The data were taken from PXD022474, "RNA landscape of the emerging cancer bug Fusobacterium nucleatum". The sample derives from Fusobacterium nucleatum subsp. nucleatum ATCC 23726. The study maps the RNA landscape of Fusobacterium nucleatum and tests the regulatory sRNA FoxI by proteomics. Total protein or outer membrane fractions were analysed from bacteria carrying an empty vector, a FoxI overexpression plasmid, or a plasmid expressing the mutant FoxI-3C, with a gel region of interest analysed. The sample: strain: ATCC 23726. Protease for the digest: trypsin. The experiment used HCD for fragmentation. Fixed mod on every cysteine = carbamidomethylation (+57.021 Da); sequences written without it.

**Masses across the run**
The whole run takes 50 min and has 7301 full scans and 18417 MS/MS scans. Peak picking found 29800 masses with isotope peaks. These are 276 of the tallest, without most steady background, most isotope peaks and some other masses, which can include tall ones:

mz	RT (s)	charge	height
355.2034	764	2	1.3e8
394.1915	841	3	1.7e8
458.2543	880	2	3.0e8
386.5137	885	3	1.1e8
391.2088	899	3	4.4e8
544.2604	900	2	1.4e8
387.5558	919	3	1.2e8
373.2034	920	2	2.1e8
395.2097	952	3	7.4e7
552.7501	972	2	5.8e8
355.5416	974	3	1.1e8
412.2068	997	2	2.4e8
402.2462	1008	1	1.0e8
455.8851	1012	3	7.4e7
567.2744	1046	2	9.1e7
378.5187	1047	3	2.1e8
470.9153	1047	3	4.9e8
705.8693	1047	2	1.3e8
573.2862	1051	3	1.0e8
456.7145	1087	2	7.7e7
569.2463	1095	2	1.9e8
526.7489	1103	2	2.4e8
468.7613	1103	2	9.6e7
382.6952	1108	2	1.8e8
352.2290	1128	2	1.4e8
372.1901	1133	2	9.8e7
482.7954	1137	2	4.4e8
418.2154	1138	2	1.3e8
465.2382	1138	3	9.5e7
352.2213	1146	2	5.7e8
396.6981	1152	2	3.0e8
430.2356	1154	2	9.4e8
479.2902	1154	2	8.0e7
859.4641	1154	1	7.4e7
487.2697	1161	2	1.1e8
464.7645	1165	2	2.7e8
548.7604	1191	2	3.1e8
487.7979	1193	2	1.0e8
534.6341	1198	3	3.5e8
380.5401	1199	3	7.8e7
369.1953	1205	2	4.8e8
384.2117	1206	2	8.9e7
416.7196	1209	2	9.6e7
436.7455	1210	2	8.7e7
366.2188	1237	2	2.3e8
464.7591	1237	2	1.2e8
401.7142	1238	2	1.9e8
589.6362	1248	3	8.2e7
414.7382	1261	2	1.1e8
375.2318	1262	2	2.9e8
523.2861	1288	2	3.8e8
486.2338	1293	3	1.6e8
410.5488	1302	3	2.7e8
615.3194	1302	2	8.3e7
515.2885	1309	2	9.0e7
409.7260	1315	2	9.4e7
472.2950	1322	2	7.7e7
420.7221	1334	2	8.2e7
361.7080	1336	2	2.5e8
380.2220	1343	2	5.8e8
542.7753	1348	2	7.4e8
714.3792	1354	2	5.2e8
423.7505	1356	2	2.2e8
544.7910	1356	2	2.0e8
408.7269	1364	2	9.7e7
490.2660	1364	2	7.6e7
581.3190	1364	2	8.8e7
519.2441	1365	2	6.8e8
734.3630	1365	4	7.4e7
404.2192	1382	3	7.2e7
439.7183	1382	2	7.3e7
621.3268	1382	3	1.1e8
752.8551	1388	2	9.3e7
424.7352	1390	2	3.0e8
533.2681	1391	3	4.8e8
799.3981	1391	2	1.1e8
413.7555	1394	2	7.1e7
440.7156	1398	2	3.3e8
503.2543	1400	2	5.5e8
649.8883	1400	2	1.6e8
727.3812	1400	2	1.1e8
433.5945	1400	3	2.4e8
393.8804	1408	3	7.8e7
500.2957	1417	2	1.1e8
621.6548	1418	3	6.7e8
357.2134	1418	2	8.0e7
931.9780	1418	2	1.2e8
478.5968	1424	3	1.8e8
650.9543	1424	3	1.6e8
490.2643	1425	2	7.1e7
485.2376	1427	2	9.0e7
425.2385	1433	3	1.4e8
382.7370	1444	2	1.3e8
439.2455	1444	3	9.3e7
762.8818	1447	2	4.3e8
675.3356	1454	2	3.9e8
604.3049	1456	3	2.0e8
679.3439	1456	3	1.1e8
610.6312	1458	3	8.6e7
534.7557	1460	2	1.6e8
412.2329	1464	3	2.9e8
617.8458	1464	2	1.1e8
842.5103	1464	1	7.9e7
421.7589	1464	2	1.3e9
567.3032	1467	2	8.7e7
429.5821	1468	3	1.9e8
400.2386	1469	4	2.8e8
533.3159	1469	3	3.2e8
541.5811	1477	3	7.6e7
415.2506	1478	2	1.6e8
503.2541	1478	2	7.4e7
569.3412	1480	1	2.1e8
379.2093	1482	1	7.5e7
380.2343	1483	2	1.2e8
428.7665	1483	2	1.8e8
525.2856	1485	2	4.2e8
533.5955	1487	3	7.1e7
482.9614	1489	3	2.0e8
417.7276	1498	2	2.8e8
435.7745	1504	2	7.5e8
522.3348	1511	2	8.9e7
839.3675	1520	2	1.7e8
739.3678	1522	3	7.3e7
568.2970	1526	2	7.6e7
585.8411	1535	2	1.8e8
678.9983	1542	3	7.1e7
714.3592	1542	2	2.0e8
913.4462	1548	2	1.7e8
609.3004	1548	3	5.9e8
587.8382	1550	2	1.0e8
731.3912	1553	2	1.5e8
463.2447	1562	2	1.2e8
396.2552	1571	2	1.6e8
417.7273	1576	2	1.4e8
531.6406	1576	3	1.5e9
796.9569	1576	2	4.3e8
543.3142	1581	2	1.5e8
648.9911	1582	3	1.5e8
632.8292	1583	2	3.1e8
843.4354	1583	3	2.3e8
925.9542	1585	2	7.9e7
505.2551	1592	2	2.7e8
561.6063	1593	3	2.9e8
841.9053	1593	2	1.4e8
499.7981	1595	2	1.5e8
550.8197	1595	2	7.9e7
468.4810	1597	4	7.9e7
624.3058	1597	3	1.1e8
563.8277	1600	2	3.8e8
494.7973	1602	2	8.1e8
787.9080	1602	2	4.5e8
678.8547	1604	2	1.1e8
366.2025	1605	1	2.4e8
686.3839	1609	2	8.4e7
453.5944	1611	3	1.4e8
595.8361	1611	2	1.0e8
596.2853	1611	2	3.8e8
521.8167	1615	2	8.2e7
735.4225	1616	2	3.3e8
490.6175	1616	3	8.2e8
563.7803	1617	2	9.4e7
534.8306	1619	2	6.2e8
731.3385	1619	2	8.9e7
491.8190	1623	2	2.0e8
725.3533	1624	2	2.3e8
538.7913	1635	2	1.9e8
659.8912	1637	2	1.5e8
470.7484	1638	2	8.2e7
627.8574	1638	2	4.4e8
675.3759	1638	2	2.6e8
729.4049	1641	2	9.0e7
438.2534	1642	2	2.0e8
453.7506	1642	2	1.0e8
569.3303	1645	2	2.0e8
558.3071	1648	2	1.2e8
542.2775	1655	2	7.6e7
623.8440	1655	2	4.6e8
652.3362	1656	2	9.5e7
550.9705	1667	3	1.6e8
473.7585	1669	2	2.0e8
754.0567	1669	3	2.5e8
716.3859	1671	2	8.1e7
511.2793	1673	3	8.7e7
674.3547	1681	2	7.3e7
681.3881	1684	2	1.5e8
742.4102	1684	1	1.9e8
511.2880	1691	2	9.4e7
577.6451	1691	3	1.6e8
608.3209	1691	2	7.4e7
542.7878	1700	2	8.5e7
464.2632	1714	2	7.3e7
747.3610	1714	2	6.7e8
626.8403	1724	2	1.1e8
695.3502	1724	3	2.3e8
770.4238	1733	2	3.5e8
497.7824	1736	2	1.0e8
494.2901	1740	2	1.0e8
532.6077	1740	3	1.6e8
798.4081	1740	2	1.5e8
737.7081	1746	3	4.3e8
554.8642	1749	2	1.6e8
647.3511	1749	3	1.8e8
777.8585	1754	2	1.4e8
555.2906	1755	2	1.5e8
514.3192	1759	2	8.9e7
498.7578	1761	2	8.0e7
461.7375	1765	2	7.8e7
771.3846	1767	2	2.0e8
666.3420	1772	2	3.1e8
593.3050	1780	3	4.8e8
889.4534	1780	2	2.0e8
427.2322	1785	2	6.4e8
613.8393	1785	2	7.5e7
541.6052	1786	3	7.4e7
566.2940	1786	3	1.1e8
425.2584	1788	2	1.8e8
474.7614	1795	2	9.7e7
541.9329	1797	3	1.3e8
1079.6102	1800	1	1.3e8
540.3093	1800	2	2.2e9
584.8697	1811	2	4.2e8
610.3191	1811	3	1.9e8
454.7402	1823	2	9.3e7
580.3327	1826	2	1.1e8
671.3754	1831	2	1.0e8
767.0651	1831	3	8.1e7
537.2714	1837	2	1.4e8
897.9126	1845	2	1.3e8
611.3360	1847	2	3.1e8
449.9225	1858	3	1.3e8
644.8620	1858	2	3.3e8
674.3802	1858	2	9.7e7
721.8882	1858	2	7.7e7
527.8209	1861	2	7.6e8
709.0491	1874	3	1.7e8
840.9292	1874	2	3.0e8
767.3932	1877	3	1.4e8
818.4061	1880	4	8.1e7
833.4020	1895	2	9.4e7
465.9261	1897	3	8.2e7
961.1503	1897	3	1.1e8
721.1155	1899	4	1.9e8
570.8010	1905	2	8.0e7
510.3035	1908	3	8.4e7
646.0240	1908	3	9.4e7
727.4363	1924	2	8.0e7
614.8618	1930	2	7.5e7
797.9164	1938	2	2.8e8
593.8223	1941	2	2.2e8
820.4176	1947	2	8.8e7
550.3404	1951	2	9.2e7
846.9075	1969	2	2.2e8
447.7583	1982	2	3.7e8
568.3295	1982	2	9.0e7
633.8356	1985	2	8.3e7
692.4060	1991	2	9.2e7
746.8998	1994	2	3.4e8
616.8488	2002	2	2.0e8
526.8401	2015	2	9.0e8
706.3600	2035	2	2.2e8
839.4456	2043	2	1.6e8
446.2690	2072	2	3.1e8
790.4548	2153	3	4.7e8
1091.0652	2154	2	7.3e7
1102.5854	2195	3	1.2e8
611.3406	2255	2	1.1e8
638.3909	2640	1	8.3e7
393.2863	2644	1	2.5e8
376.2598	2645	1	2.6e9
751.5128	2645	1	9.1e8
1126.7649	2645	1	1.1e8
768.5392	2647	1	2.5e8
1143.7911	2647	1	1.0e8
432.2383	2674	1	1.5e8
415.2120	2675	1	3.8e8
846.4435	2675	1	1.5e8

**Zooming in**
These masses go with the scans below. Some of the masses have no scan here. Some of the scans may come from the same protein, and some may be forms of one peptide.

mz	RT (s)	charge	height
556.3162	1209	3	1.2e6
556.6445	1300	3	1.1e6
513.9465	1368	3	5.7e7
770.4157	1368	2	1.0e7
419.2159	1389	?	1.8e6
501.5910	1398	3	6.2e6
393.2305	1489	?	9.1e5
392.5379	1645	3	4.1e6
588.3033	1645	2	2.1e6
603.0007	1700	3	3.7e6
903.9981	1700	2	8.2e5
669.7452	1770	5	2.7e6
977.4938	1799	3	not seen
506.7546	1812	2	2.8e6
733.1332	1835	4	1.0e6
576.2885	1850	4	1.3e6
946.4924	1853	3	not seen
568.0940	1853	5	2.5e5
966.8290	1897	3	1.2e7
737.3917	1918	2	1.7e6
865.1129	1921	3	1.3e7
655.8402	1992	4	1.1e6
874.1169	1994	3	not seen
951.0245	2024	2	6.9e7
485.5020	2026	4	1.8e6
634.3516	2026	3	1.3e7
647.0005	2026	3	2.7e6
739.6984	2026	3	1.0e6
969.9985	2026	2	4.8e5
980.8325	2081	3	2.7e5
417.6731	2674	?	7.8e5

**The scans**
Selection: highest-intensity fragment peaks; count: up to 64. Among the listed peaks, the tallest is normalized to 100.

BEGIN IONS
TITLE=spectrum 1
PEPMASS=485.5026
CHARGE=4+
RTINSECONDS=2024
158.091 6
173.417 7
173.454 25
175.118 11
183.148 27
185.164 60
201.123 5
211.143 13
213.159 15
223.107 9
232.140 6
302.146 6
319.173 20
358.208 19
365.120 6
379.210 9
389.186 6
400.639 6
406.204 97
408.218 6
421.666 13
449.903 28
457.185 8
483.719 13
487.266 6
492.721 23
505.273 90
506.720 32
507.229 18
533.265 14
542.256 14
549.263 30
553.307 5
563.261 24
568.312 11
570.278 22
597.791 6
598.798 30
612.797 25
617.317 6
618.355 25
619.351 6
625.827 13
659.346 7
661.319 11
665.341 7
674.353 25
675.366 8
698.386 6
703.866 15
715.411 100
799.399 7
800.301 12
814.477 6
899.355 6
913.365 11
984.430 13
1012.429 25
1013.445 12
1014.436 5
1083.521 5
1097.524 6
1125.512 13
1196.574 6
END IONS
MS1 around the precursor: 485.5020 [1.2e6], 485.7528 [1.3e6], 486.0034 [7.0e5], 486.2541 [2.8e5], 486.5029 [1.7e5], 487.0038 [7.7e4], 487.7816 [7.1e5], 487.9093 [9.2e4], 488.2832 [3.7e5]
Top candidate: LVESYPDVAIVPIVSSGR + a calcium ion in place of two protons (+37.947 Da) (site open) (highly likely, 90%)
From: Oxidoreductase, 2-nitropropane dioxygenase family protein (HMPREF0397_0307, D5RAS2)
Interpreted peaks:
158.09 y1-NH3
175.12 y1
183.15 internal-PI-CO
185.16 a2
211.14 internal-PI
213.16 b2
232.14 y2
302.15 y3-NH3
319.17 y3
358.21 y7++
406.20 y4
487.27 y5-H2O
505.27 y5
617.32 y12-NH3++
618.36 y6
625.83 y12++
665.34 y13-H2O++
674.35 y13++
698.39 y7-NH3
715.41 y7
799.40 y15++
814.48 y8
984.43 a9
1012.43 b9
1097.52 a10
1125.51 b10

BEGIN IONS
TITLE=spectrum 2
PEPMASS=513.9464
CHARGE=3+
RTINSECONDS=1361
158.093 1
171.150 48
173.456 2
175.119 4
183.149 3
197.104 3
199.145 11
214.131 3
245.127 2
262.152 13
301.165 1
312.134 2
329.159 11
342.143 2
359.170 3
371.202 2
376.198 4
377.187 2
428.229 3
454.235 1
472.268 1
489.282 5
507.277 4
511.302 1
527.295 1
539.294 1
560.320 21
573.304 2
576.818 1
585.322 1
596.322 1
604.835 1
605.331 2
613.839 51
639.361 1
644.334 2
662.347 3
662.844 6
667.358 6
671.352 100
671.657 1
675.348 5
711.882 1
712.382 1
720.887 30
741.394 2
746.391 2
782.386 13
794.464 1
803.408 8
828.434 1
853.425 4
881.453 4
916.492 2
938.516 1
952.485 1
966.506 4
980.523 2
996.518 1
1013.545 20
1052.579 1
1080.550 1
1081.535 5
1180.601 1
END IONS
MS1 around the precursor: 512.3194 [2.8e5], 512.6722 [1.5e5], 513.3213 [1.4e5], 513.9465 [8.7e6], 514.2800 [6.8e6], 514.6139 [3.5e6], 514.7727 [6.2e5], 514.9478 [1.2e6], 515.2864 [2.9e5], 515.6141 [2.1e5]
Top candidate: VVN(+0.98)GRPIGADALNSR (almost certain, 99%)
From: Oxidoreductase, 2-nitropropane dioxygenase family protein (HMPREF0397_0307, D5RAS2)
Interpreted peaks:
158.09 y1-NH3
171.15 a2
175.12 y1
199.15 b2
214.13 internal-GR
245.13 y2-NH3
262.15 y2
329.16 internal-N(+0.98)GR
359.17 y3-NH3
376.20 y3
428.23 internal-VN(+0.98)GR
454.24 internal-PIGAD
489.28 y4
507.28 y10++
527.30 b5
560.32 y5
576.82 y11-NH3++
585.32 y11++
604.84 y12-H2O++
605.33 y12-NH3++
613.84 y12++
662.35 y13-H2O++
662.84 y13-NH3++
671.35 y13++
675.35 y6
711.88 y14-H2O++
712.38 y14-H2O++ iso1
720.89 y14++
746.39 y7
794.46 b8
803.41 y8
916.49 y9
980.52 b10
996.52 y10-NH3
1013.55 y10

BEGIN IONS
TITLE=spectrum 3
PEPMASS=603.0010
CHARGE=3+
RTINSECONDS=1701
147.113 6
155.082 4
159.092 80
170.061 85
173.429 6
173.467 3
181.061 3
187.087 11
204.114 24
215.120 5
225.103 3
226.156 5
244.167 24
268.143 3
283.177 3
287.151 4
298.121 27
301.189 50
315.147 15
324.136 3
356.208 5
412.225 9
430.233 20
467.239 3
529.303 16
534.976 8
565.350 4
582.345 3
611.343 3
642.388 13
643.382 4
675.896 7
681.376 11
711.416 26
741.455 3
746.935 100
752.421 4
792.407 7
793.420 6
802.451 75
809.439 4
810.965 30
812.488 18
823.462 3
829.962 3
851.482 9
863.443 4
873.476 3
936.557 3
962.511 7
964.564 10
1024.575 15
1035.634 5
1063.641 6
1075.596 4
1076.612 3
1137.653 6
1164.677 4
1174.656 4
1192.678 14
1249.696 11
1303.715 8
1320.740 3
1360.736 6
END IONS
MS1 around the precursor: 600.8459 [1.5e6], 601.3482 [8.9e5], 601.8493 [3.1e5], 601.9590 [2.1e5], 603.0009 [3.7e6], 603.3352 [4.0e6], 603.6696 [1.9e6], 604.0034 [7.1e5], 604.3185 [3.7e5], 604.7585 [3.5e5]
Top candidate: WQAAGRLPDAVIVEGPK (almost certain, 99%)
From: Oxidoreductase, 2-nitropropane dioxygenase family protein (HMPREF0397_0307, D5RAS2)
Interpreted peaks:
147.11 y1
155.08 internal-GP
159.09 immonium W
226.16 y2-H2O
244.17 y2
283.18 y3-H2O
287.15 a2
298.12 b2-NH3
301.19 y3
315.15 b2
356.21 internal-AAGR
412.23 y4-H2O
430.23 y4
529.30 y5
642.39 y6
675.90 y13++
711.42 y14++
741.46 y7
746.94 y15++
802.45 y16-NH3++
810.97 y16++
812.49 y8
1024.58 y10
1137.65 y11
1360.74 b13-NH3

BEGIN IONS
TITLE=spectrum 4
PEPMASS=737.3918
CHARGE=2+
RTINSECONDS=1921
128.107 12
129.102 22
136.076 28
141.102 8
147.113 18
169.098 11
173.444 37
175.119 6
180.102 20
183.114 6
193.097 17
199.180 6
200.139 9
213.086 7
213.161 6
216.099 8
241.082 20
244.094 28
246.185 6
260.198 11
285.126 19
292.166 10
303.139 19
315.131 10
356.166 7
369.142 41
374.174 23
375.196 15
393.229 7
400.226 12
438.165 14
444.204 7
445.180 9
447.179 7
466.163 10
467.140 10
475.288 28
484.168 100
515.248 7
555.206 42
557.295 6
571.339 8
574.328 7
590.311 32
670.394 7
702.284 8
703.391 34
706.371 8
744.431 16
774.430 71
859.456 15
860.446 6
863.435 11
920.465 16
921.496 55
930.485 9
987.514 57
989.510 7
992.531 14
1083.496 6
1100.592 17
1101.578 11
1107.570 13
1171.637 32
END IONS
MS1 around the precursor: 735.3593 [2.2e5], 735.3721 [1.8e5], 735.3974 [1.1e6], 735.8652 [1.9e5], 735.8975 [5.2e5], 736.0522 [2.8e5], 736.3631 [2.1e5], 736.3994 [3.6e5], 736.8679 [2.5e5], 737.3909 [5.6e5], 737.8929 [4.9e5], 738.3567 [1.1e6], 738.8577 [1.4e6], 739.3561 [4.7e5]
Top candidate: IMELGADAVQLGTR (highly likely, 90%)
From: a variant or close relative of Oxidoreductase, 2-nitropropane dioxygenase family protein (HMPREF0397_0307, D5RAS2)
Interpreted peaks:
175.12 y1
356.17 b3-H2O
374.17 b3
557.30 y5-NH3
574.33 y5
744.43 y7
859.46 y8
930.49 y9
987.51 y10
1100.59 y11

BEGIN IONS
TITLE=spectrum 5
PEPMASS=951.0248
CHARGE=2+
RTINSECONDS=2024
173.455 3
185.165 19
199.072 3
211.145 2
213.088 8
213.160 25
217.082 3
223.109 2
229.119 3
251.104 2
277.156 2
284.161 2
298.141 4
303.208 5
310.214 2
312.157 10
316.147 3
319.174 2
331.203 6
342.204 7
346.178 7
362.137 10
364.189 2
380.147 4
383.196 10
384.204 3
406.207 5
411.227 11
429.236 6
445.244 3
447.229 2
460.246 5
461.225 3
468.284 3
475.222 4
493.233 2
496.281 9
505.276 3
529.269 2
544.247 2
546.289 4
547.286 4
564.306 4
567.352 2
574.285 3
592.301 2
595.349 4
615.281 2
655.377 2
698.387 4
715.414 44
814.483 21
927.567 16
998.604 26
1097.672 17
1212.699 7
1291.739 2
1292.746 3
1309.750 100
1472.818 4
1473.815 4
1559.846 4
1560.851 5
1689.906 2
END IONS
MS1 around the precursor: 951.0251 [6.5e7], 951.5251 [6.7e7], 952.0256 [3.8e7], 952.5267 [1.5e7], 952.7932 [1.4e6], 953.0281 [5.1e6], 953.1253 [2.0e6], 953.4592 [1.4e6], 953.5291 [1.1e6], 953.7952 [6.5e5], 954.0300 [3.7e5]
Compared with scan 1, the neutral mass is about 37.95 Da lighter. Recurring here: scan 1's b2, y3, y4, y5, y7 and y8. Shifted by that mass, divided by the ion's charge: scan 1's y13++ to 655.38.
Top candidate: LVESYPDVAIVPIVSSGR (almost certain, 99%)
From: Oxidoreductase, 2-nitropropane dioxygenase family protein (HMPREF0397_0307, D5RAS2)
Interpreted peaks:
185.17 a2
199.07 internal-ES-H2O
211.15 internal-PI
213.09 internal-PD
213.16 b2
217.08 internal-ES
223.11 internal-SY-CO
229.12 internal-VE
251.10 internal-SY
310.21 internal-IVP
312.16 internal-PDV
319.17 y3
342.20 b3
362.14 internal-ESY-H2O
380.15 internal-ESY
383.20 internal-PDVA
406.21 y4
411.23 b4-H2O
429.24 b4
475.22 internal-YPDV
496.28 internal-PDVAI
505.28 y5
564.31 a5
574.29 b5-H2O
592.30 b5
595.35 internal-PDVAIV
655.38 y13++
698.39 y7-NH3
715.41 y7
814.48 y8
927.57 y9
998.60 y10
1097.67 y11
1212.70 y12
1291.74 y13-H2O
1292.75 y13-H2O iso1
1309.75 y13
1472.82 y14
1473.82 y14 iso1
1559.85 y15
1560.85 y15 iso1

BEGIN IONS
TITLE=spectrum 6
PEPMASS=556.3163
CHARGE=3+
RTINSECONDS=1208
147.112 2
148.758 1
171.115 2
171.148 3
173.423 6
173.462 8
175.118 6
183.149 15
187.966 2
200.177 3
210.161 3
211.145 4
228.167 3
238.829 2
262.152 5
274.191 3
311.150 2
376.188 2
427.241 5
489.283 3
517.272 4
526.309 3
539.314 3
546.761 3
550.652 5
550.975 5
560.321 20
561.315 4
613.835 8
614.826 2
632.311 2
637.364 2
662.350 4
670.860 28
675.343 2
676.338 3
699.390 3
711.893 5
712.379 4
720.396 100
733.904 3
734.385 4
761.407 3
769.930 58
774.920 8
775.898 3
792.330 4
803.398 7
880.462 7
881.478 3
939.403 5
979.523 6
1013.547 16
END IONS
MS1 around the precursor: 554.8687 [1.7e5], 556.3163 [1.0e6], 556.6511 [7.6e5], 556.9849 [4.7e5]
Against scan 2, this peptide measures about 127.11 Da heavier. Recurring here: scan 2's y2, y3, y4, y5, y6, y8, y10 and y12++.
Top candidate: KVVNGRPIGADALNSR (almost certain, 99%)
From: Oxidoreductase, 2-nitropropane dioxygenase family protein (HMPREF0397_0307, D5RAS2)
Interpreted peaks:
175.12 y1
200.18 a2
210.16 b2-H2O
211.15 b2-NH3
228.17 b2
262.15 y2
376.19 y3
427.24 internal-VNGR
489.28 y4
550.65 precursor-NH3+++
560.32 y5
613.84 y12++
637.36 b13-H2O++
662.35 y13-NH3++
670.86 y13++
675.34 y6
720.40 y14++
761.41 y15-NH3++
769.93 y15++
803.40 y8
1013.55 y10

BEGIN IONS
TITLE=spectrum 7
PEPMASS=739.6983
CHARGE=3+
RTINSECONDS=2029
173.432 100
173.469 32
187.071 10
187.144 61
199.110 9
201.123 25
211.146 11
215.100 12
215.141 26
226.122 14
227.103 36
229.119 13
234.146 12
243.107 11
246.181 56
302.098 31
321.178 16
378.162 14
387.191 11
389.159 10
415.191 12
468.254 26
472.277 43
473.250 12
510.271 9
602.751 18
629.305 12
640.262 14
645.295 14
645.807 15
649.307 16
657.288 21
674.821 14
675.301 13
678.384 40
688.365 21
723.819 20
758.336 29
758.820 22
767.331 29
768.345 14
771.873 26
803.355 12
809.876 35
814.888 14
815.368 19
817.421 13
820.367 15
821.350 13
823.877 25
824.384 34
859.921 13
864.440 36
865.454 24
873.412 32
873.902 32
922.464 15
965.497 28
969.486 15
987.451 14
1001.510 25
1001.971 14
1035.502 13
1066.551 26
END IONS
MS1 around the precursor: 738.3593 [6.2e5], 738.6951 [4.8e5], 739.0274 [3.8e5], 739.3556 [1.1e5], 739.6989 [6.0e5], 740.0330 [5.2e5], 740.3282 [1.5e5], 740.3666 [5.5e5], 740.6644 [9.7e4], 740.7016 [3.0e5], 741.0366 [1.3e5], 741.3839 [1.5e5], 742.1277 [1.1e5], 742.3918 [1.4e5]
Top candidate: ADDLFIPEHQLESIVPEVK + a calcium ion in place of two protons (+37.947 Da) (site open) (about even, 45%) / ADDLFLPEHQLESIVPEVK plus a calcium ion in place of two protons (+37.947 Da), site not determined (about even, 45%)
From: Oxidoreductase, 2-nitropropane dioxygenase family protein (HMPREF0397_0307, D5RAS2)
Interpreted peaks for the leading candidate:
187.07 b2
246.18 y2
302.10 b3
472.28 y4
602.75 b10++
723.82 b12++
758.82 b13-NH3++
767.33 b13++
771.87 y13++
823.88 b14++
824.38 b14++ iso1
873.41 b15++

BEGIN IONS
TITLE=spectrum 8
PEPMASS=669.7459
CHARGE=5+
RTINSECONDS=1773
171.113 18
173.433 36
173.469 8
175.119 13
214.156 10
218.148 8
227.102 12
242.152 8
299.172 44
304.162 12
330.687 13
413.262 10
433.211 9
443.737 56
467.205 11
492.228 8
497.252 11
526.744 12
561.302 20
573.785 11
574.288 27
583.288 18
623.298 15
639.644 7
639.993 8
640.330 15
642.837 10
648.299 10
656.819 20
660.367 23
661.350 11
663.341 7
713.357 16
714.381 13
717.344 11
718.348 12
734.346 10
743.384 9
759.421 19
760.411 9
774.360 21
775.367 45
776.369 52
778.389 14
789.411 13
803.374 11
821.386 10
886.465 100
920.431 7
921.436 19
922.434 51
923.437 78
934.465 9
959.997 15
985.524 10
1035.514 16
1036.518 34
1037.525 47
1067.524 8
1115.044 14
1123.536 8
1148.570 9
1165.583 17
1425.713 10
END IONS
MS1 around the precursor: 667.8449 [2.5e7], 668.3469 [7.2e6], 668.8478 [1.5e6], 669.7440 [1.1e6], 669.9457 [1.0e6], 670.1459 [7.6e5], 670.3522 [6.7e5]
Top candidate: SGGHQGVKADDLFIPEHQLESIVPEVKEER selected as M+1 (about even, 50%) / SGGHQGVKADDLFLPEHQLESIVPEVKEER selected as M+1 (about even, 50%)
From: Oxidoreductase, 2-nitropropane dioxygenase family protein (HMPREF0397_0307, D5RAS2)
Interpreted peaks for the leading candidate:
175.12 y1
214.16 internal-QL-CO
227.10 internal-PE
242.15 internal-QL
304.16 y2
330.69 y5++
433.21 y3
443.74 y7++
467.21 b5
526.74 b11++
561.30 y4
574.29 b12-H2O++
583.29 b12++
623.30 b7
639.64 b18+++
640.33 y16+++
648.30 b13-NH3++
656.82 b13++
660.37 y5
713.36 b14++
714.38 y12++
734.35 b8-NH3
789.41 y6
886.47 y7
920.43 b10-NH3
921.44 b10-NH3 iso1
960.00 y16++
985.52 y8
1115.04 b21-NH3++
1123.54 b21++
1425.71 b14

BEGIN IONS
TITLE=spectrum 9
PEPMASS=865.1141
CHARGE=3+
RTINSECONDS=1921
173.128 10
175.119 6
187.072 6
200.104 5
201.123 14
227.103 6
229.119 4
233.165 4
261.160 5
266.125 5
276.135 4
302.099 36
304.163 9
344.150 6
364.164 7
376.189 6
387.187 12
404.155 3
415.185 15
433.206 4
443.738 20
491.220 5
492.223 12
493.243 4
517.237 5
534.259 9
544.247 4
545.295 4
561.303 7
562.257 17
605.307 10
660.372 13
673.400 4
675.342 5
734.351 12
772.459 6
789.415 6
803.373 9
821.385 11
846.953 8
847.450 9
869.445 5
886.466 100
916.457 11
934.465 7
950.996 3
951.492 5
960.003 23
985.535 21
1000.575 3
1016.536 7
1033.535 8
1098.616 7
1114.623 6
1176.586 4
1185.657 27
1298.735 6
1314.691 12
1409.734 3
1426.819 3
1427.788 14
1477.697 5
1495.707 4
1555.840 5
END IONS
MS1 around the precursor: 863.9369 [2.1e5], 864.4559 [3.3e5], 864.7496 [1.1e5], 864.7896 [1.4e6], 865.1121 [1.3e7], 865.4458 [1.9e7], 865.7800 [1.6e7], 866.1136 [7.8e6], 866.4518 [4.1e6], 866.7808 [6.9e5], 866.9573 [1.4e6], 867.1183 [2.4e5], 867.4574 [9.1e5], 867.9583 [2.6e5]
Top candidate: ADDLFIPEHQLESIVPEVKEER (about even, 50%) / ADDLFLPEHQLESIVPEVKEER (about even, 50%)
From: Oxidoreductase, 2-nitropropane dioxygenase family protein (HMPREF0397_0307, D5RAS2)
Interpreted peaks for the leading candidate:
173.13 internal-SI-CO
175.12 y1
187.07 b2
201.12 internal-SI
227.10 internal-PE
229.12 internal-DL
233.17 internal-LF-CO
261.16 internal-LF
266.13 internal-HQ
302.10 b3
304.16 y2
364.16 internal-PEH
376.19 internal-DLF
387.19 a4
415.19 b4
433.21 y3
443.74 y7++
492.22 internal-PEHQ
534.26 a5
544.25 b5-H2O
561.30 y4
562.26 b5
605.31 internal-PEHQL
660.37 y5
675.34 b6
734.35 internal-PEHQLE
789.42 y6
846.95 y14++
847.45 y14++ iso1
869.45 y7-NH3
886.47 y7
951.00 y16-H2O++
951.49 y16-NH3++
960.00 y16++
985.54 y8
1016.54 y17++
1098.62 y9
1185.66 y10
1314.69 y11
1427.79 y12
1477.70 b13-H2O
1495.71 b13
1555.84 y13

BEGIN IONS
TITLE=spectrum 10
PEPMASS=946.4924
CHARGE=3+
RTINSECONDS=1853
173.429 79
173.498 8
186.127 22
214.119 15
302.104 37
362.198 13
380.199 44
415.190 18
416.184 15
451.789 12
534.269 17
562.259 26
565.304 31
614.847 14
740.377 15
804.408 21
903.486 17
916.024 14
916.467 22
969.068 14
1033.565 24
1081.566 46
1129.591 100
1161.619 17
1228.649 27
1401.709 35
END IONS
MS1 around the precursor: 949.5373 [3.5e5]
Top candidate: ADDLFIPEHQLESIVPEVKEERDK selected as M+1 (about even, 45%) / ADDLFLPEHQLESIVPEVKEERDK selected as M+1 (about even, 45%)
From: Oxidoreductase, 2-nitropropane dioxygenase family protein (HMPREF0397_0307, D5RAS2)
Interpreted peaks for the leading candidate:
302.10 b3
415.19 b4
562.26 b5
565.30 y9++
614.85 y10++
804.41 y6
903.49 y7
1081.57 y18++
1129.59 y9
1228.65 y10

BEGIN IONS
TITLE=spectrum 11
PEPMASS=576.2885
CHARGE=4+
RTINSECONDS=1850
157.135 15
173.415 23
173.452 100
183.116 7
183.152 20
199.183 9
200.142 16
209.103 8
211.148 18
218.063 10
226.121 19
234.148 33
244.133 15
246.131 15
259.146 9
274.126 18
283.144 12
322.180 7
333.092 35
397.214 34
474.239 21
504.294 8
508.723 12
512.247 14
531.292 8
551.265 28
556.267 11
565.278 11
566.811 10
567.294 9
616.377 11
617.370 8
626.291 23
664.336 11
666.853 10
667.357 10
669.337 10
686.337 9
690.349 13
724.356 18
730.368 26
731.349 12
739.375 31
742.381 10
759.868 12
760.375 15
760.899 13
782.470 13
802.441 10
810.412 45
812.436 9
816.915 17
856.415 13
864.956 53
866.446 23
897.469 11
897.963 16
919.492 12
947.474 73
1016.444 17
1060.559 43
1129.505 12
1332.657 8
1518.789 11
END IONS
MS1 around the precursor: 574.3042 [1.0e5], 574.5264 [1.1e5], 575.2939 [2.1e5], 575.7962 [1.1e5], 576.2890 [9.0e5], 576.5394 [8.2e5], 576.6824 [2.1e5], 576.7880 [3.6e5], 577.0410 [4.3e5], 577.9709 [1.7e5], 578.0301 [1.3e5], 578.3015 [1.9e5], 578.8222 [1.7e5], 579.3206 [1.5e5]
Top candidate: ICGDKPLACNILHALNDYSK (about even, 50%) / ICGDKPLACNILHAINDYSK (about even, 50%)
From: Oxidoreductase, 2-nitropropane dioxygenase family protein (HMPREF0397_0307, D5RAS2)
Interpreted peaks for the leading candidate:
234.15 y2
246.13 a2
274.13 b2
333.09 internal-CGD
397.21 y3
474.24 y8++
512.25 y4
556.27 b5-H2O
565.28 b10++
626.29 y5
690.35 b18+++
724.36 y12++
730.37 y19+++
739.38 y6
810.41 y7
864.96 y15++
947.47 y8
1060.56 y9

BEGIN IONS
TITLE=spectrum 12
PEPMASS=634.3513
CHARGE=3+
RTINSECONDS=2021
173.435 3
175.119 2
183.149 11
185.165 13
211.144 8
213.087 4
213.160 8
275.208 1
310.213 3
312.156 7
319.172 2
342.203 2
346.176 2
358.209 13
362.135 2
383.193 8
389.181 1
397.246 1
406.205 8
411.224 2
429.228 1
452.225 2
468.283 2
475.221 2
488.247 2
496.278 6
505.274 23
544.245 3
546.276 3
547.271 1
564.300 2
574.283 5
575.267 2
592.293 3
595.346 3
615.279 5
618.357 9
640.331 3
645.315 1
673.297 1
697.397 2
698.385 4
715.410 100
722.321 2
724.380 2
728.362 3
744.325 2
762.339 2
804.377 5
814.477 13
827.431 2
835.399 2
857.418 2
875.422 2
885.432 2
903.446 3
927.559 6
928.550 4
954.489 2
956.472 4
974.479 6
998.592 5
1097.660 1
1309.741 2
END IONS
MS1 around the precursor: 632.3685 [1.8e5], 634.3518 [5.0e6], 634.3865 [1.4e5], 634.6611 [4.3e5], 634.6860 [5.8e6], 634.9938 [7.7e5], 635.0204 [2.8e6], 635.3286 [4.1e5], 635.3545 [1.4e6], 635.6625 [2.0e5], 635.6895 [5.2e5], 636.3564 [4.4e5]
The same neutral mass as scan 5, at another charge and at about the same time. Shared peaks include scan 5's y4, y5, y7, y8, y9, y10, y11 and y13.
Top candidate: LVESYPDVAIVPIVSSGR (almost certain, 99%)
From: Oxidoreductase, 2-nitropropane dioxygenase family protein (HMPREF0397_0307, D5RAS2)
Interpreted peaks:
175.12 y1
183.15 internal-PI-CO
185.17 a2
211.14 internal-PI
213.09 internal-PD
213.16 b2
310.21 internal-IVP
312.16 internal-PDV
319.17 y3
342.20 b3
358.21 y7++
383.19 internal-PDVA
389.18 y4-NH3
397.25 internal-PIVS
406.21 y4
411.22 b4-H2O
429.23 b4
475.22 internal-YPDV
488.25 y5-NH3
496.28 internal-PDVAI
505.27 y5
564.30 a5
574.28 b5-H2O
592.29 b5
595.35 internal-PDVAIV
618.36 y6
697.40 y7-H2O
698.39 y7-NH3
715.41 y7
804.38 b7
814.48 y8
885.43 b8-H2O
903.45 b8
927.56 y9
956.47 b9-H2O
974.48 b9
998.59 y10
1097.66 y11
1309.74 y13

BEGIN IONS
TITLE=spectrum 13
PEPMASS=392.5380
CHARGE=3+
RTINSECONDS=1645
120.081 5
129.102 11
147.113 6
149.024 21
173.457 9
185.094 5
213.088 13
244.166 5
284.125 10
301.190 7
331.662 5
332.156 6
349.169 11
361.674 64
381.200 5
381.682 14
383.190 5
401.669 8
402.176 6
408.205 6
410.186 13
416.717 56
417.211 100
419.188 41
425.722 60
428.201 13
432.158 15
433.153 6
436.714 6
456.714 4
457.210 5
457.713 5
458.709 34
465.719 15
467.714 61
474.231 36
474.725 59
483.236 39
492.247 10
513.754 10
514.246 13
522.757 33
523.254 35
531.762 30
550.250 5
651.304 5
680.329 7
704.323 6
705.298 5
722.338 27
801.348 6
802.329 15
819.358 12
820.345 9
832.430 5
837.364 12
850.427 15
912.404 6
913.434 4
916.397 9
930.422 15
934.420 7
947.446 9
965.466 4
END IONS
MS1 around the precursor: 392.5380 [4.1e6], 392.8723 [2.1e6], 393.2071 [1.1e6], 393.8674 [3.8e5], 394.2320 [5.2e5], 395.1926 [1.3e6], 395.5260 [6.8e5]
Relative to scan 3, this peptide measures about 631.39 Da lighter. The peaks in common include that scan's y1, y2 and y3.
Top candidate: LPDAVIVEGPK + a calcium ion in place of two protons (+37.947 Da) (site open) (highly likely, 90%)
From: Oxidoreductase, 2-nitropropane dioxygenase family protein (HMPREF0397_0307, D5RAS2)
Interpreted peaks:
129.10 y1-H2O
147.11 y1
185.09 internal-PD-CO
213.09 internal-PD
244.17 y2
284.13 y5++
301.19 y3
331.66 y6-H2O++
332.16 y6-NH3++
381.20 y7-H2O++
383.19 internal-PDAV
416.72 y8-H2O++
417.21 y8-NH3++
425.72 y8++
474.23 y9-H2O++
474.73 y9-NH3++
483.24 y9++
522.76 y10-H2O++
523.25 y10-NH3++
531.76 y10++
680.33 y6
832.43 y8-H2O
850.43 y8
947.45 y9-H2O
965.47 y9

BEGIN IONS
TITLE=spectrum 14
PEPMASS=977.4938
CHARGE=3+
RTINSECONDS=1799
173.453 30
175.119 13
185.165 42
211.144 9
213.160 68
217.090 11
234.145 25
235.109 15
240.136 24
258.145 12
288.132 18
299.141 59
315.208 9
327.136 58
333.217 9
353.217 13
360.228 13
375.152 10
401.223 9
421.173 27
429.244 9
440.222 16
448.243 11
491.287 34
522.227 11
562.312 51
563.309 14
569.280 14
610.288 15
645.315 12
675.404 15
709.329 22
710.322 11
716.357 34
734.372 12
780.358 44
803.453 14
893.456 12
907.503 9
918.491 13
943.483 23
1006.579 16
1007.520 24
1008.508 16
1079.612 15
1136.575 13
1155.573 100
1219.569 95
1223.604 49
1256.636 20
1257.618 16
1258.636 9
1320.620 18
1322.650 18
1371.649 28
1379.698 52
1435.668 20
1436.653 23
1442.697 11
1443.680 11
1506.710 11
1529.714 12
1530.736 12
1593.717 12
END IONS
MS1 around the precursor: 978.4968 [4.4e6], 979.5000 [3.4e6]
Top candidate: YYIEKPIVQGGM(+15.99)GVGVSW(+31.99)DQLAGTVSK (highly likely, 90%)
From: Oxidoreductase, 2-nitropropane dioxygenase family protein (HMPREF0397_0307, D5RAS2)
Interpreted peaks:
234.15 y2
240.14 internal-GTV-H2O
258.15 internal-GTV
299.14 a2
315.21 y3-H2O
327.14 b2
333.22 y3
440.22 b3
491.29 y5
562.31 y6
675.40 y7
803.45 y8
907.50 b7
918.49 y9
1006.58 b8
1136.58 y10
1223.60 y11
1322.65 y12
1379.70 y13
1435.67 b13-NH3

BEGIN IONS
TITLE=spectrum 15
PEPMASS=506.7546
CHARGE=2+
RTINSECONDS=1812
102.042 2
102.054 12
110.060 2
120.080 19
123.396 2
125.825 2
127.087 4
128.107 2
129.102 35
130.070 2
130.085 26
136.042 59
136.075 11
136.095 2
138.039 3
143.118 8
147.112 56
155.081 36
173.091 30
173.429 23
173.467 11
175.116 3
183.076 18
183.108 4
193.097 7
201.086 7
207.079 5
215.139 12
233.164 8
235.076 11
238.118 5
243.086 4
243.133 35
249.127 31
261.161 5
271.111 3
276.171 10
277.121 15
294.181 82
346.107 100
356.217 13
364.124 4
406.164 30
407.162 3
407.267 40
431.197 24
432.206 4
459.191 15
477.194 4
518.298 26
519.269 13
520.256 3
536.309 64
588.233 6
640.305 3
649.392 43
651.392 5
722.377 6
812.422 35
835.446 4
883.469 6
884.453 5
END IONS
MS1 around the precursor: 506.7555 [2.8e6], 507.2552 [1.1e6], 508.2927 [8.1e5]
Top candidate: EAM(+31.99)IELFK (less likely, 30%) / EAM(+31.99)LELFK (less likely, 30%) / EAM(+31.99)IEIFK (less likely, 30%)
From: Oxidoreductase, 2-nitropropane dioxygenase family protein (HMPREF0397_0307, D5RAS2)
Interpreted peaks for the leading candidate:
102.05 a1
120.08 immonium F
129.10 y1-H2O
130.09 y1-NH3
147.11 y1
173.09 a2
183.08 b2-H2O
201.09 b2
207.08 internal-AM(+31.99)-CO
215.14 internal-IE-CO
233.16 internal-LF-CO
235.08 internal-AM(+31.99)
243.13 internal-IE
249.13 internal-M(+31.99)I-CO
261.16 internal-LF
276.17 y2-H2O
277.12 internal-M(+31.99)I
294.18 y2
346.11 b3-H2O
356.22 internal-IEL
364.12 b3
406.16 internal-M(+31.99)IE
407.27 y3
459.19 b4-H2O
477.19 b4
518.30 y4-H2O
536.31 y4
588.23 b5-H2O
649.39 y5
812.42 y6
883.47 y7

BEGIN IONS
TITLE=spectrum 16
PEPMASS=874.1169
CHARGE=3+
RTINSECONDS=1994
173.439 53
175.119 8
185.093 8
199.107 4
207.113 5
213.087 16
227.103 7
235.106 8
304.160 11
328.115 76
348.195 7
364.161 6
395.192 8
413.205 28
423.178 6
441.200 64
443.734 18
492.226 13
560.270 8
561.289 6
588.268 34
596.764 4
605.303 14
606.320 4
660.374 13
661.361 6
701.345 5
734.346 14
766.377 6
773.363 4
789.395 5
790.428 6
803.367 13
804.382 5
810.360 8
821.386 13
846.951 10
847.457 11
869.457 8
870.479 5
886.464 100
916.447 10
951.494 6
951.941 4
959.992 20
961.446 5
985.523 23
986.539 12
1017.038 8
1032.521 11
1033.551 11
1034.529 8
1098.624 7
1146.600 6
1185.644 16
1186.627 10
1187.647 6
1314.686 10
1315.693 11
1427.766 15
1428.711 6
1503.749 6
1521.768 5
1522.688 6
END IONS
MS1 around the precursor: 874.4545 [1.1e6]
Top candidate: ADDLFLPEHQLENIVPEVKEER (highly likely, 85%)
From: a variant or close relative of Oxidoreductase, 2-nitropropane dioxygenase family protein (HMPREF0397_0307, D5RAS2)
Interpreted peaks:
175.12 y1
304.16 y2
364.16 internal-PEH
443.73 y7++
561.29 y4
605.30 internal-PEHQL
660.37 y5
734.35 internal-PEHQLE
789.40 y6
886.46 y7
916.45 b16++
985.52 y8
1098.62 y9
1522.69 b13

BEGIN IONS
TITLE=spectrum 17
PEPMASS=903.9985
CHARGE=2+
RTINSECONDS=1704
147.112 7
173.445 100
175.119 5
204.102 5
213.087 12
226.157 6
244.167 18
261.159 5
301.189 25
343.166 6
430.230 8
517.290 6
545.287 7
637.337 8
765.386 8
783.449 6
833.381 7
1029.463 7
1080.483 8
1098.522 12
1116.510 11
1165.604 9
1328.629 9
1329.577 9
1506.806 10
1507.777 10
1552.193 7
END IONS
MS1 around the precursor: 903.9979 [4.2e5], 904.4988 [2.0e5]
Same neutral mass as scan 3, at another charge and at about the same time. Recurring here: that scan's y1, y2, y3 and y4.
Top candidate: WQAAGRLPDAVIVEGPK (highly likely, 90%)
From: Oxidoreductase, 2-nitropropane dioxygenase family protein (HMPREF0397_0307, D5RAS2)
Interpreted peaks:
147.11 y1
226.16 y2-H2O
244.17 y2
301.19 y3
430.23 y4
1165.60 b11
1506.81 b14

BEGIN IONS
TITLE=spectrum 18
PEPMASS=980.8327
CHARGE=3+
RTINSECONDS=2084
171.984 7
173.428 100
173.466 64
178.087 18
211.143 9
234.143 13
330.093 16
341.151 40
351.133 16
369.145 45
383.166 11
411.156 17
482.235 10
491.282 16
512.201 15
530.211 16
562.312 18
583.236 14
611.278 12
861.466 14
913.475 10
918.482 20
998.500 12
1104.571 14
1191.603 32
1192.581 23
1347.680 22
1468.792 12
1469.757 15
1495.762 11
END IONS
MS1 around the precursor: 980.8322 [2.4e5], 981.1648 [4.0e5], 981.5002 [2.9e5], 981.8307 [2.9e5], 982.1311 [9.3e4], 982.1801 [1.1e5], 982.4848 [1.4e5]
Top candidate: (+42.01)-YYIEKPIVQGGM(+15.99)GVGVSWDQLAGTVSK (less likely, 35%)
From: Oxidoreductase, 2-nitropropane dioxygenase family protein (HMPREF0397_0307, D5RAS2), if the peptide is right
Interpreted peaks:
178.09 a1
211.14 internal-PI
234.14 y2
341.15 a2
351.13 b2-H2O
369.15 b2
482.24 b3
491.28 y5
562.31 y6
611.28 b4
918.48 y9
1104.57 y10
1191.60 y11
1347.68 y13

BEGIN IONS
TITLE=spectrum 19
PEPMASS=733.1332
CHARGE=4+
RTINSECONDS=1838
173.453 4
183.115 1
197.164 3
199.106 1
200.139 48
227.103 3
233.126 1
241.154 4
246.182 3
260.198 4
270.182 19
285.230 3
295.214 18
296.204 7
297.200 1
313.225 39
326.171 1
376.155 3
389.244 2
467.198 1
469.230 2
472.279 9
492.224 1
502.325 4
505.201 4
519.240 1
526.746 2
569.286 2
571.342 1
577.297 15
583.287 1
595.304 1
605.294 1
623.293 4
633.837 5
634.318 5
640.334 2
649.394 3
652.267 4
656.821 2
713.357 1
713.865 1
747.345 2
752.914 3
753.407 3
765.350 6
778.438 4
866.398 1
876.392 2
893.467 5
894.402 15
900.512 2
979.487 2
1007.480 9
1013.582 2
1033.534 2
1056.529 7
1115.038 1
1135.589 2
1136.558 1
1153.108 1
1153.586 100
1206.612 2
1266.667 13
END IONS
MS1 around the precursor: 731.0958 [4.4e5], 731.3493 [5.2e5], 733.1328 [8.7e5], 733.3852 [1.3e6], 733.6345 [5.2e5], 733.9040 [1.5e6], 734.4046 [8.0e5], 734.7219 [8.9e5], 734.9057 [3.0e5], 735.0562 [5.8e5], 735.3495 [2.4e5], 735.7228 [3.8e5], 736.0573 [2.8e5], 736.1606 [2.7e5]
Top candidate: SGGHQGVKADDLFIPEHQLESIVPEVK (about even, 45%) / SGGHQGVKADDLFLPEHQLESIVPEVK (about even, 45%)
From: Oxidoreductase, 2-nitropropane dioxygenase family protein (HMPREF0397_0307, D5RAS2)
Interpreted peaks for the leading candidate:
246.18 y2
467.20 b5
469.23 b10++
472.28 y4
526.75 b11++
571.34 y5
583.29 b12++
623.29 b7
656.82 b13++
713.36 b14++
713.87 b14++ iso1
752.91 y13++
900.51 y8
1013.58 y9
1115.04 b21-NH3++
Likely co-fragmented peptide: AKIPYDEFLEIK/2 at m/z 733.40, with b2 200.14, y2 260.20, b3 313.23, y3 389.24, y4 502.33, y5 649.39, y6 778.44, y7 893.47, y8 1056.53, y9 1153.59, b10 1206.61, y10 1266.67

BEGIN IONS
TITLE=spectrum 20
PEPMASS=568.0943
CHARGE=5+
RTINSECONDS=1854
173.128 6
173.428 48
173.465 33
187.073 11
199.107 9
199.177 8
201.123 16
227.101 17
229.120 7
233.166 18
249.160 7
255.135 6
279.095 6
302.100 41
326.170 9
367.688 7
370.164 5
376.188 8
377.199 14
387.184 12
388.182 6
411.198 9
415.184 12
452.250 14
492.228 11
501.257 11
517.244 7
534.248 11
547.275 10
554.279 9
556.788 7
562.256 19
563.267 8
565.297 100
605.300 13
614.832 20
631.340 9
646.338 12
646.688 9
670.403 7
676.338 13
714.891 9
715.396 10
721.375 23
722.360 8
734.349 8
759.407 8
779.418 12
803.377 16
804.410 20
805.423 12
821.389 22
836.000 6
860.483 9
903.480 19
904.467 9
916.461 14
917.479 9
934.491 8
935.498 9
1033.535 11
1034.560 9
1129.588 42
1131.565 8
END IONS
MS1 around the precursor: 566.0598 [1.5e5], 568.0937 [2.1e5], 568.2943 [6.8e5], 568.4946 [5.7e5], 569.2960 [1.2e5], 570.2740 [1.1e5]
Top candidate: ADDLFIPEHQLESIVPEVKEERDK (about even, 50%) / ADDLFLPEHQLESIVPEVKEERDK (about even, 50%)
From: Oxidoreductase, 2-nitropropane dioxygenase family protein (HMPREF0397_0307, D5RAS2)
Interpreted peaks for the leading candidate:
173.13 internal-SI-CO
187.07 b2
199.11 internal-PE-CO
201.12 internal-SI
227.10 internal-PE
229.12 internal-DL
302.10 b3
326.17 internal-VPE
376.19 internal-DLF
377.20 y9+++
415.18 b4
452.25 y7++
547.28 y4
556.79 y9-NH3++
562.26 b5
565.30 y9++
614.83 y10++
676.34 y5
714.89 y12++
715.40 y12++ iso1
721.38 y18+++
734.35 internal-PEHQLE
779.42 y13++
804.41 y6
903.48 y7
1129.59 y9

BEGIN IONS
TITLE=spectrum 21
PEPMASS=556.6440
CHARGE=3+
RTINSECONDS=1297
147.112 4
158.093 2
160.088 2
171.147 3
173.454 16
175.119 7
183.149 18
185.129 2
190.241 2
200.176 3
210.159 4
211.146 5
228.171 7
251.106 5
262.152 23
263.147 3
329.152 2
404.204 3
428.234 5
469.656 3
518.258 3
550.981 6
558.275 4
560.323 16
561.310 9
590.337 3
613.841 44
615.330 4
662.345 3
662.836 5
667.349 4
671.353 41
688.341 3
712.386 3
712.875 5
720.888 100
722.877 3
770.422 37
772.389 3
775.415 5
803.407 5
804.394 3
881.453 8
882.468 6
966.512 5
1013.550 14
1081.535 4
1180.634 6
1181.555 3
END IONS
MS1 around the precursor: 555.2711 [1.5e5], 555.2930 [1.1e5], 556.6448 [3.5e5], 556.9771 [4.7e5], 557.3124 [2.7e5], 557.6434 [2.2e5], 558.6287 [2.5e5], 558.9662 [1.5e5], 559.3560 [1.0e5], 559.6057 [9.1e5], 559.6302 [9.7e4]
Compared with scan 6, the neutral mass is about 0.98 Da heavier. The peaks in common include that scan's b2, y1, y2, y5, y8, y10 and y12++. Moved by the same mass, divided by the ion's charge: scan 6's y13++ to 671.35, y14++ to 720.89, y15++ to 770.42.
Top candidate: KVVN(+0.98)GRPIGADALNSR (almost certain, 99%)
From: Oxidoreductase, 2-nitropropane dioxygenase family protein (HMPREF0397_0307, D5RAS2)
Interpreted peaks:
158.09 y1-NH3
175.12 y1
185.13 internal-AL
200.18 a2
210.16 b2-H2O
211.15 b2-NH3
228.17 b2
262.15 y2
550.98 precursor-NH3+++
560.32 y5
590.34 b12++
613.84 y12++
662.35 y13-H2O++
662.84 y13-NH3++
671.35 y13++
712.39 y14-NH3++
720.89 y14++
770.42 y15++
803.41 y8
1013.55 y10

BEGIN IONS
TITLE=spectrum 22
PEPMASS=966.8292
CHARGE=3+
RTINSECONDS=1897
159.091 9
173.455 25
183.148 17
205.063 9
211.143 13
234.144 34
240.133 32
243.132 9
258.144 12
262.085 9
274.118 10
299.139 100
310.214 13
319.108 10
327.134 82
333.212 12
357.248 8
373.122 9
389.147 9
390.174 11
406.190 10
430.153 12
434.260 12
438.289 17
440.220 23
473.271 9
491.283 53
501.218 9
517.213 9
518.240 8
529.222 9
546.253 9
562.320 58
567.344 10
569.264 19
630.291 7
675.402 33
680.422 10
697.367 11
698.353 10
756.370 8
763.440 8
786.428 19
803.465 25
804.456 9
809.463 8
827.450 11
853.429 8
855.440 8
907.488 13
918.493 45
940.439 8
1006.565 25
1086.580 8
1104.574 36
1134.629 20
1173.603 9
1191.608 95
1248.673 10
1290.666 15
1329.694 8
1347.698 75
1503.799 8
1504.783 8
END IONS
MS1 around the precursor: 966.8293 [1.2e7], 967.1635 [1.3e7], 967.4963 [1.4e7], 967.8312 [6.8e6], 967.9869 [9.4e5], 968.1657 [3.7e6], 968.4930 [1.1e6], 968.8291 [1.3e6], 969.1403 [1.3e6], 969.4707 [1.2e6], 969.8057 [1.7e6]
Against scan 14, the neutral mass is about 31.99 Da lighter. Recurring here: scan 14's b8, y2, y3, y5, y6, y7, y8 and y9. Shifted by that mass: that scan's y10 to 1104.57, y11 to 1191.61, y12 to 1290.67, y13 to 1347.70.
Top candidate: YYIEKPIVQGGM(+15.99)GVGVSWDQLAGTVSK (almost certain, 99%)
From: Oxidoreductase, 2-nitropropane dioxygenase family protein (HMPREF0397_0307, D5RAS2)
Interpreted peaks:
159.09 immonium W
183.15 internal-PI-CO
205.06 internal-GM(+15.99)
211.14 internal-PI
234.14 y2
240.13 internal-EK-H2O
258.14 internal-EK
262.09 internal-GGM(+15.99)
274.12 internal-SW
299.14 a2
310.21 internal-PIV
319.11 internal-GGM(+15.99)G
327.13 b2
333.21 y3
389.15 internal-SWD
434.26 y4
440.22 b3
473.27 y5-H2O
491.28 y5
562.32 y6
569.26 b4
675.40 y7
697.37 b5
698.35 b12++
786.43 y8-NH3
803.47 y8
907.49 b7
918.49 y9
1006.57 b8
1104.57 y10
1134.63 b9
1173.60 y11-H2O
1191.61 y11
1248.67 b11
1290.67 y12
1329.69 y13-H2O
1347.70 y13
1503.80 y15

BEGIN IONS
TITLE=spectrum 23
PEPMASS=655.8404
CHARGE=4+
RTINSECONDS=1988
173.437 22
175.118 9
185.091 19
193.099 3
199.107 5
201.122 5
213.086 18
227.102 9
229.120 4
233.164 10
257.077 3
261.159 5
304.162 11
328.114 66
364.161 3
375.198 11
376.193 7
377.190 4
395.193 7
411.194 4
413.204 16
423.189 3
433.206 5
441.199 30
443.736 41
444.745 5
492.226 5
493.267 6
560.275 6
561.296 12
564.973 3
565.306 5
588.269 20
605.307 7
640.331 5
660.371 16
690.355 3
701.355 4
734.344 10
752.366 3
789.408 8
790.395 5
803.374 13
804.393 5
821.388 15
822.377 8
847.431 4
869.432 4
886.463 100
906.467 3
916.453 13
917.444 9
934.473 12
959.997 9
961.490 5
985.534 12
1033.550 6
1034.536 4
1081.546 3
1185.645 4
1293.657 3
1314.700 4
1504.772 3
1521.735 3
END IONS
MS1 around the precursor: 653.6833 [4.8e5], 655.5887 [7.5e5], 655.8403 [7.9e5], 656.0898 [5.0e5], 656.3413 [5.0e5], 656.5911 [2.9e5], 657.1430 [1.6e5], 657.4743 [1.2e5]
Same neutral mass as scan 16, in a different charge state and at about the same time. The peaks in common include scan 16's y1, y2, y4, y5, y6, y7, y7++ and y8.
Top candidate: ADDLFLPEHQLENIVPEVKEER (highly likely, 90%)
From: a variant or close relative of Oxidoreductase, 2-nitropropane dioxygenase family protein (HMPREF0397_0307, D5RAS2)
Interpreted peaks:
175.12 y1
304.16 y2
364.16 internal-PEH
433.21 y3
443.74 y7++
493.27 y8++
561.30 y4
605.31 internal-PEHQL
640.33 b11++
660.37 y5
734.34 internal-PEHQLE
789.41 y6
869.43 y7-NH3
886.46 y7
916.45 b16++
985.53 y8

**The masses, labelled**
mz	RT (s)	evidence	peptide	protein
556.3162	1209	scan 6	KVVNGRPIGADALNSR	Oxidoreductase, 2-nitropropane dioxygenase family protein (D5RAS2)
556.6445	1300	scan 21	KVVN(+0.98)GRPIGADALNSR	Oxidoreductase, 2-nitropropane dioxygenase family protein (D5RAS2)
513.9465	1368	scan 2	VVN(+0.98)GRPIGADALNSR	Oxidoreductase, 2-nitropropane dioxygenase family protein (D5RAS2)
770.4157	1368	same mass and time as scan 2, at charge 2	VVN(+0.98)GRPIGADALNSR	Oxidoreductase, 2-nitropropane dioxygenase family protein (D5RAS2)
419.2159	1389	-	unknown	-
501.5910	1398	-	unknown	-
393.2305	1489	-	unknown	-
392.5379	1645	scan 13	LPDAVIVEGPK, carrying a calcium ion in place of two protons (+37.947 Da) at an undetermined site	Oxidoreductase, 2-nitropropane dioxygenase family protein (D5RAS2)
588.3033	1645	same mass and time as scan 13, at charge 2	LPDAVIVEGPK plus a calcium ion in place of two protons (+37.947 Da), site not determined	Oxidoreductase, 2-nitropropane dioxygenase family protein (D5RAS2)
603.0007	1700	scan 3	WQAAGRLPDAVIVEGPK	Oxidoreductase, 2-nitropropane dioxygenase family protein (D5RAS2)
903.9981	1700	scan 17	WQAAGRLPDAVIVEGPK	Oxidoreductase, 2-nitropropane dioxygenase family protein (D5RAS2)
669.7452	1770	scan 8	SGGHQGVKADDLFIPEHQLESIVPEVKEER selected as M+1 (I or L uncertain)	Oxidoreductase, 2-nitropropane dioxygenase family protein (D5RAS2)
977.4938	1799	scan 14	YYIEKPIVQGGM(+15.99)GVGVSW(+31.99)DQLAGTVSK	Oxidoreductase, 2-nitropropane dioxygenase family protein (D5RAS2)
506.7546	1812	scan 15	EAM(+31.99)IELFK (I or L uncertain)	Oxidoreductase, 2-nitropropane dioxygenase family protein (D5RAS2)
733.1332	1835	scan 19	SGGHQGVKADDLFIPEHQLESIVPEVK (I or L uncertain)	Oxidoreductase, 2-nitropropane dioxygenase family protein (D5RAS2)
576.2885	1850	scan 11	ICGDKPLACNILHALNDYSK (I or L uncertain)	Oxidoreductase, 2-nitropropane dioxygenase family protein (D5RAS2)
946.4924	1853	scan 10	ADDLFIPEHQLESIVPEVKEERDK selected as M+1 (I or L uncertain)	Oxidoreductase, 2-nitropropane dioxygenase family protein (D5RAS2)
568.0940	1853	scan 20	ADDLFIPEHQLESIVPEVKEERDK (I or L uncertain)	Oxidoreductase, 2-nitropropane dioxygenase family protein (D5RAS2)
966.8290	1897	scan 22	YYIEKPIVQGGM(+15.99)GVGVSWDQLAGTVSK	Oxidoreductase, 2-nitropropane dioxygenase family protein (D5RAS2)
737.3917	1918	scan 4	IMELGADAVQLGTR	a variant or close relative of Oxidoreductase, 2-nitropropane dioxygenase family protein (D5RAS2)
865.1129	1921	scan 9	ADDLFIPEHQLESIVPEVKEER (I or L uncertain)	Oxidoreductase, 2-nitropropane dioxygenase family protein (D5RAS2)
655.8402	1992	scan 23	ADDLFLPEHQLENIVPEVKEER	a variant or close relative of Oxidoreductase, 2-nitropropane dioxygenase family protein (D5RAS2)
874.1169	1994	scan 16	ADDLFLPEHQLENIVPEVKEER	a variant or close relative of Oxidoreductase, 2-nitropropane dioxygenase family protein (D5RAS2)
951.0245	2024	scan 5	LVESYPDVAIVPIVSSGR	Oxidoreductase, 2-nitropropane dioxygenase family protein (D5RAS2)
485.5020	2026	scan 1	LVESYPDVAIVPIVSSGR and a calcium ion in place of two protons (+37.947 Da), position not fixed by the fragments	Oxidoreductase, 2-nitropropane dioxygenase family protein (D5RAS2)
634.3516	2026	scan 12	LVESYPDVAIVPIVSSGR	Oxidoreductase, 2-nitropropane dioxygenase family protein (D5RAS2)
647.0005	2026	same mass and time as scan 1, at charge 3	LVESYPDVAIVPIVSSGR + a calcium ion in place of two protons (+37.947 Da) (site open)	Oxidoreductase, 2-nitropropane dioxygenase family protein (D5RAS2)
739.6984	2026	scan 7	ADDLFIPEHQLESIVPEVK, carrying a calcium ion in place of two protons (+37.947 Da) at an undetermined site (I or L uncertain)	Oxidoreductase, 2-nitropropane dioxygenase family protein (D5RAS2)
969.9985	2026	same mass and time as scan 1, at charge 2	LVESYPDVAIVPIVSSGR with a calcium ion in place of two protons (+37.947 Da); the site is not settled	Oxidoreductase, 2-nitropropane dioxygenase family protein (D5RAS2)
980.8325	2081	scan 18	(+42.01)-YYIEKPIVQGGM(+15.99)GVGVSWDQLAGTVSK (only a guess)	Oxidoreductase, 2-nitropropane dioxygenase family protein (D5RAS2), if the peptide is right
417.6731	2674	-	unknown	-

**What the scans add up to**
- Scans 1, 2, 3, 4, 5, 6, 7, 8, 9, 10, 11, 12, 13, 14, 15, 16, 17, 19, 20, 21, 22 and 23: 15 peptides of Oxidoreductase, 2-nitropropane dioxygenase family protein (HMPREF0397_0307, D5RAS2) or of its close relatives. Scan 18 may belong here too.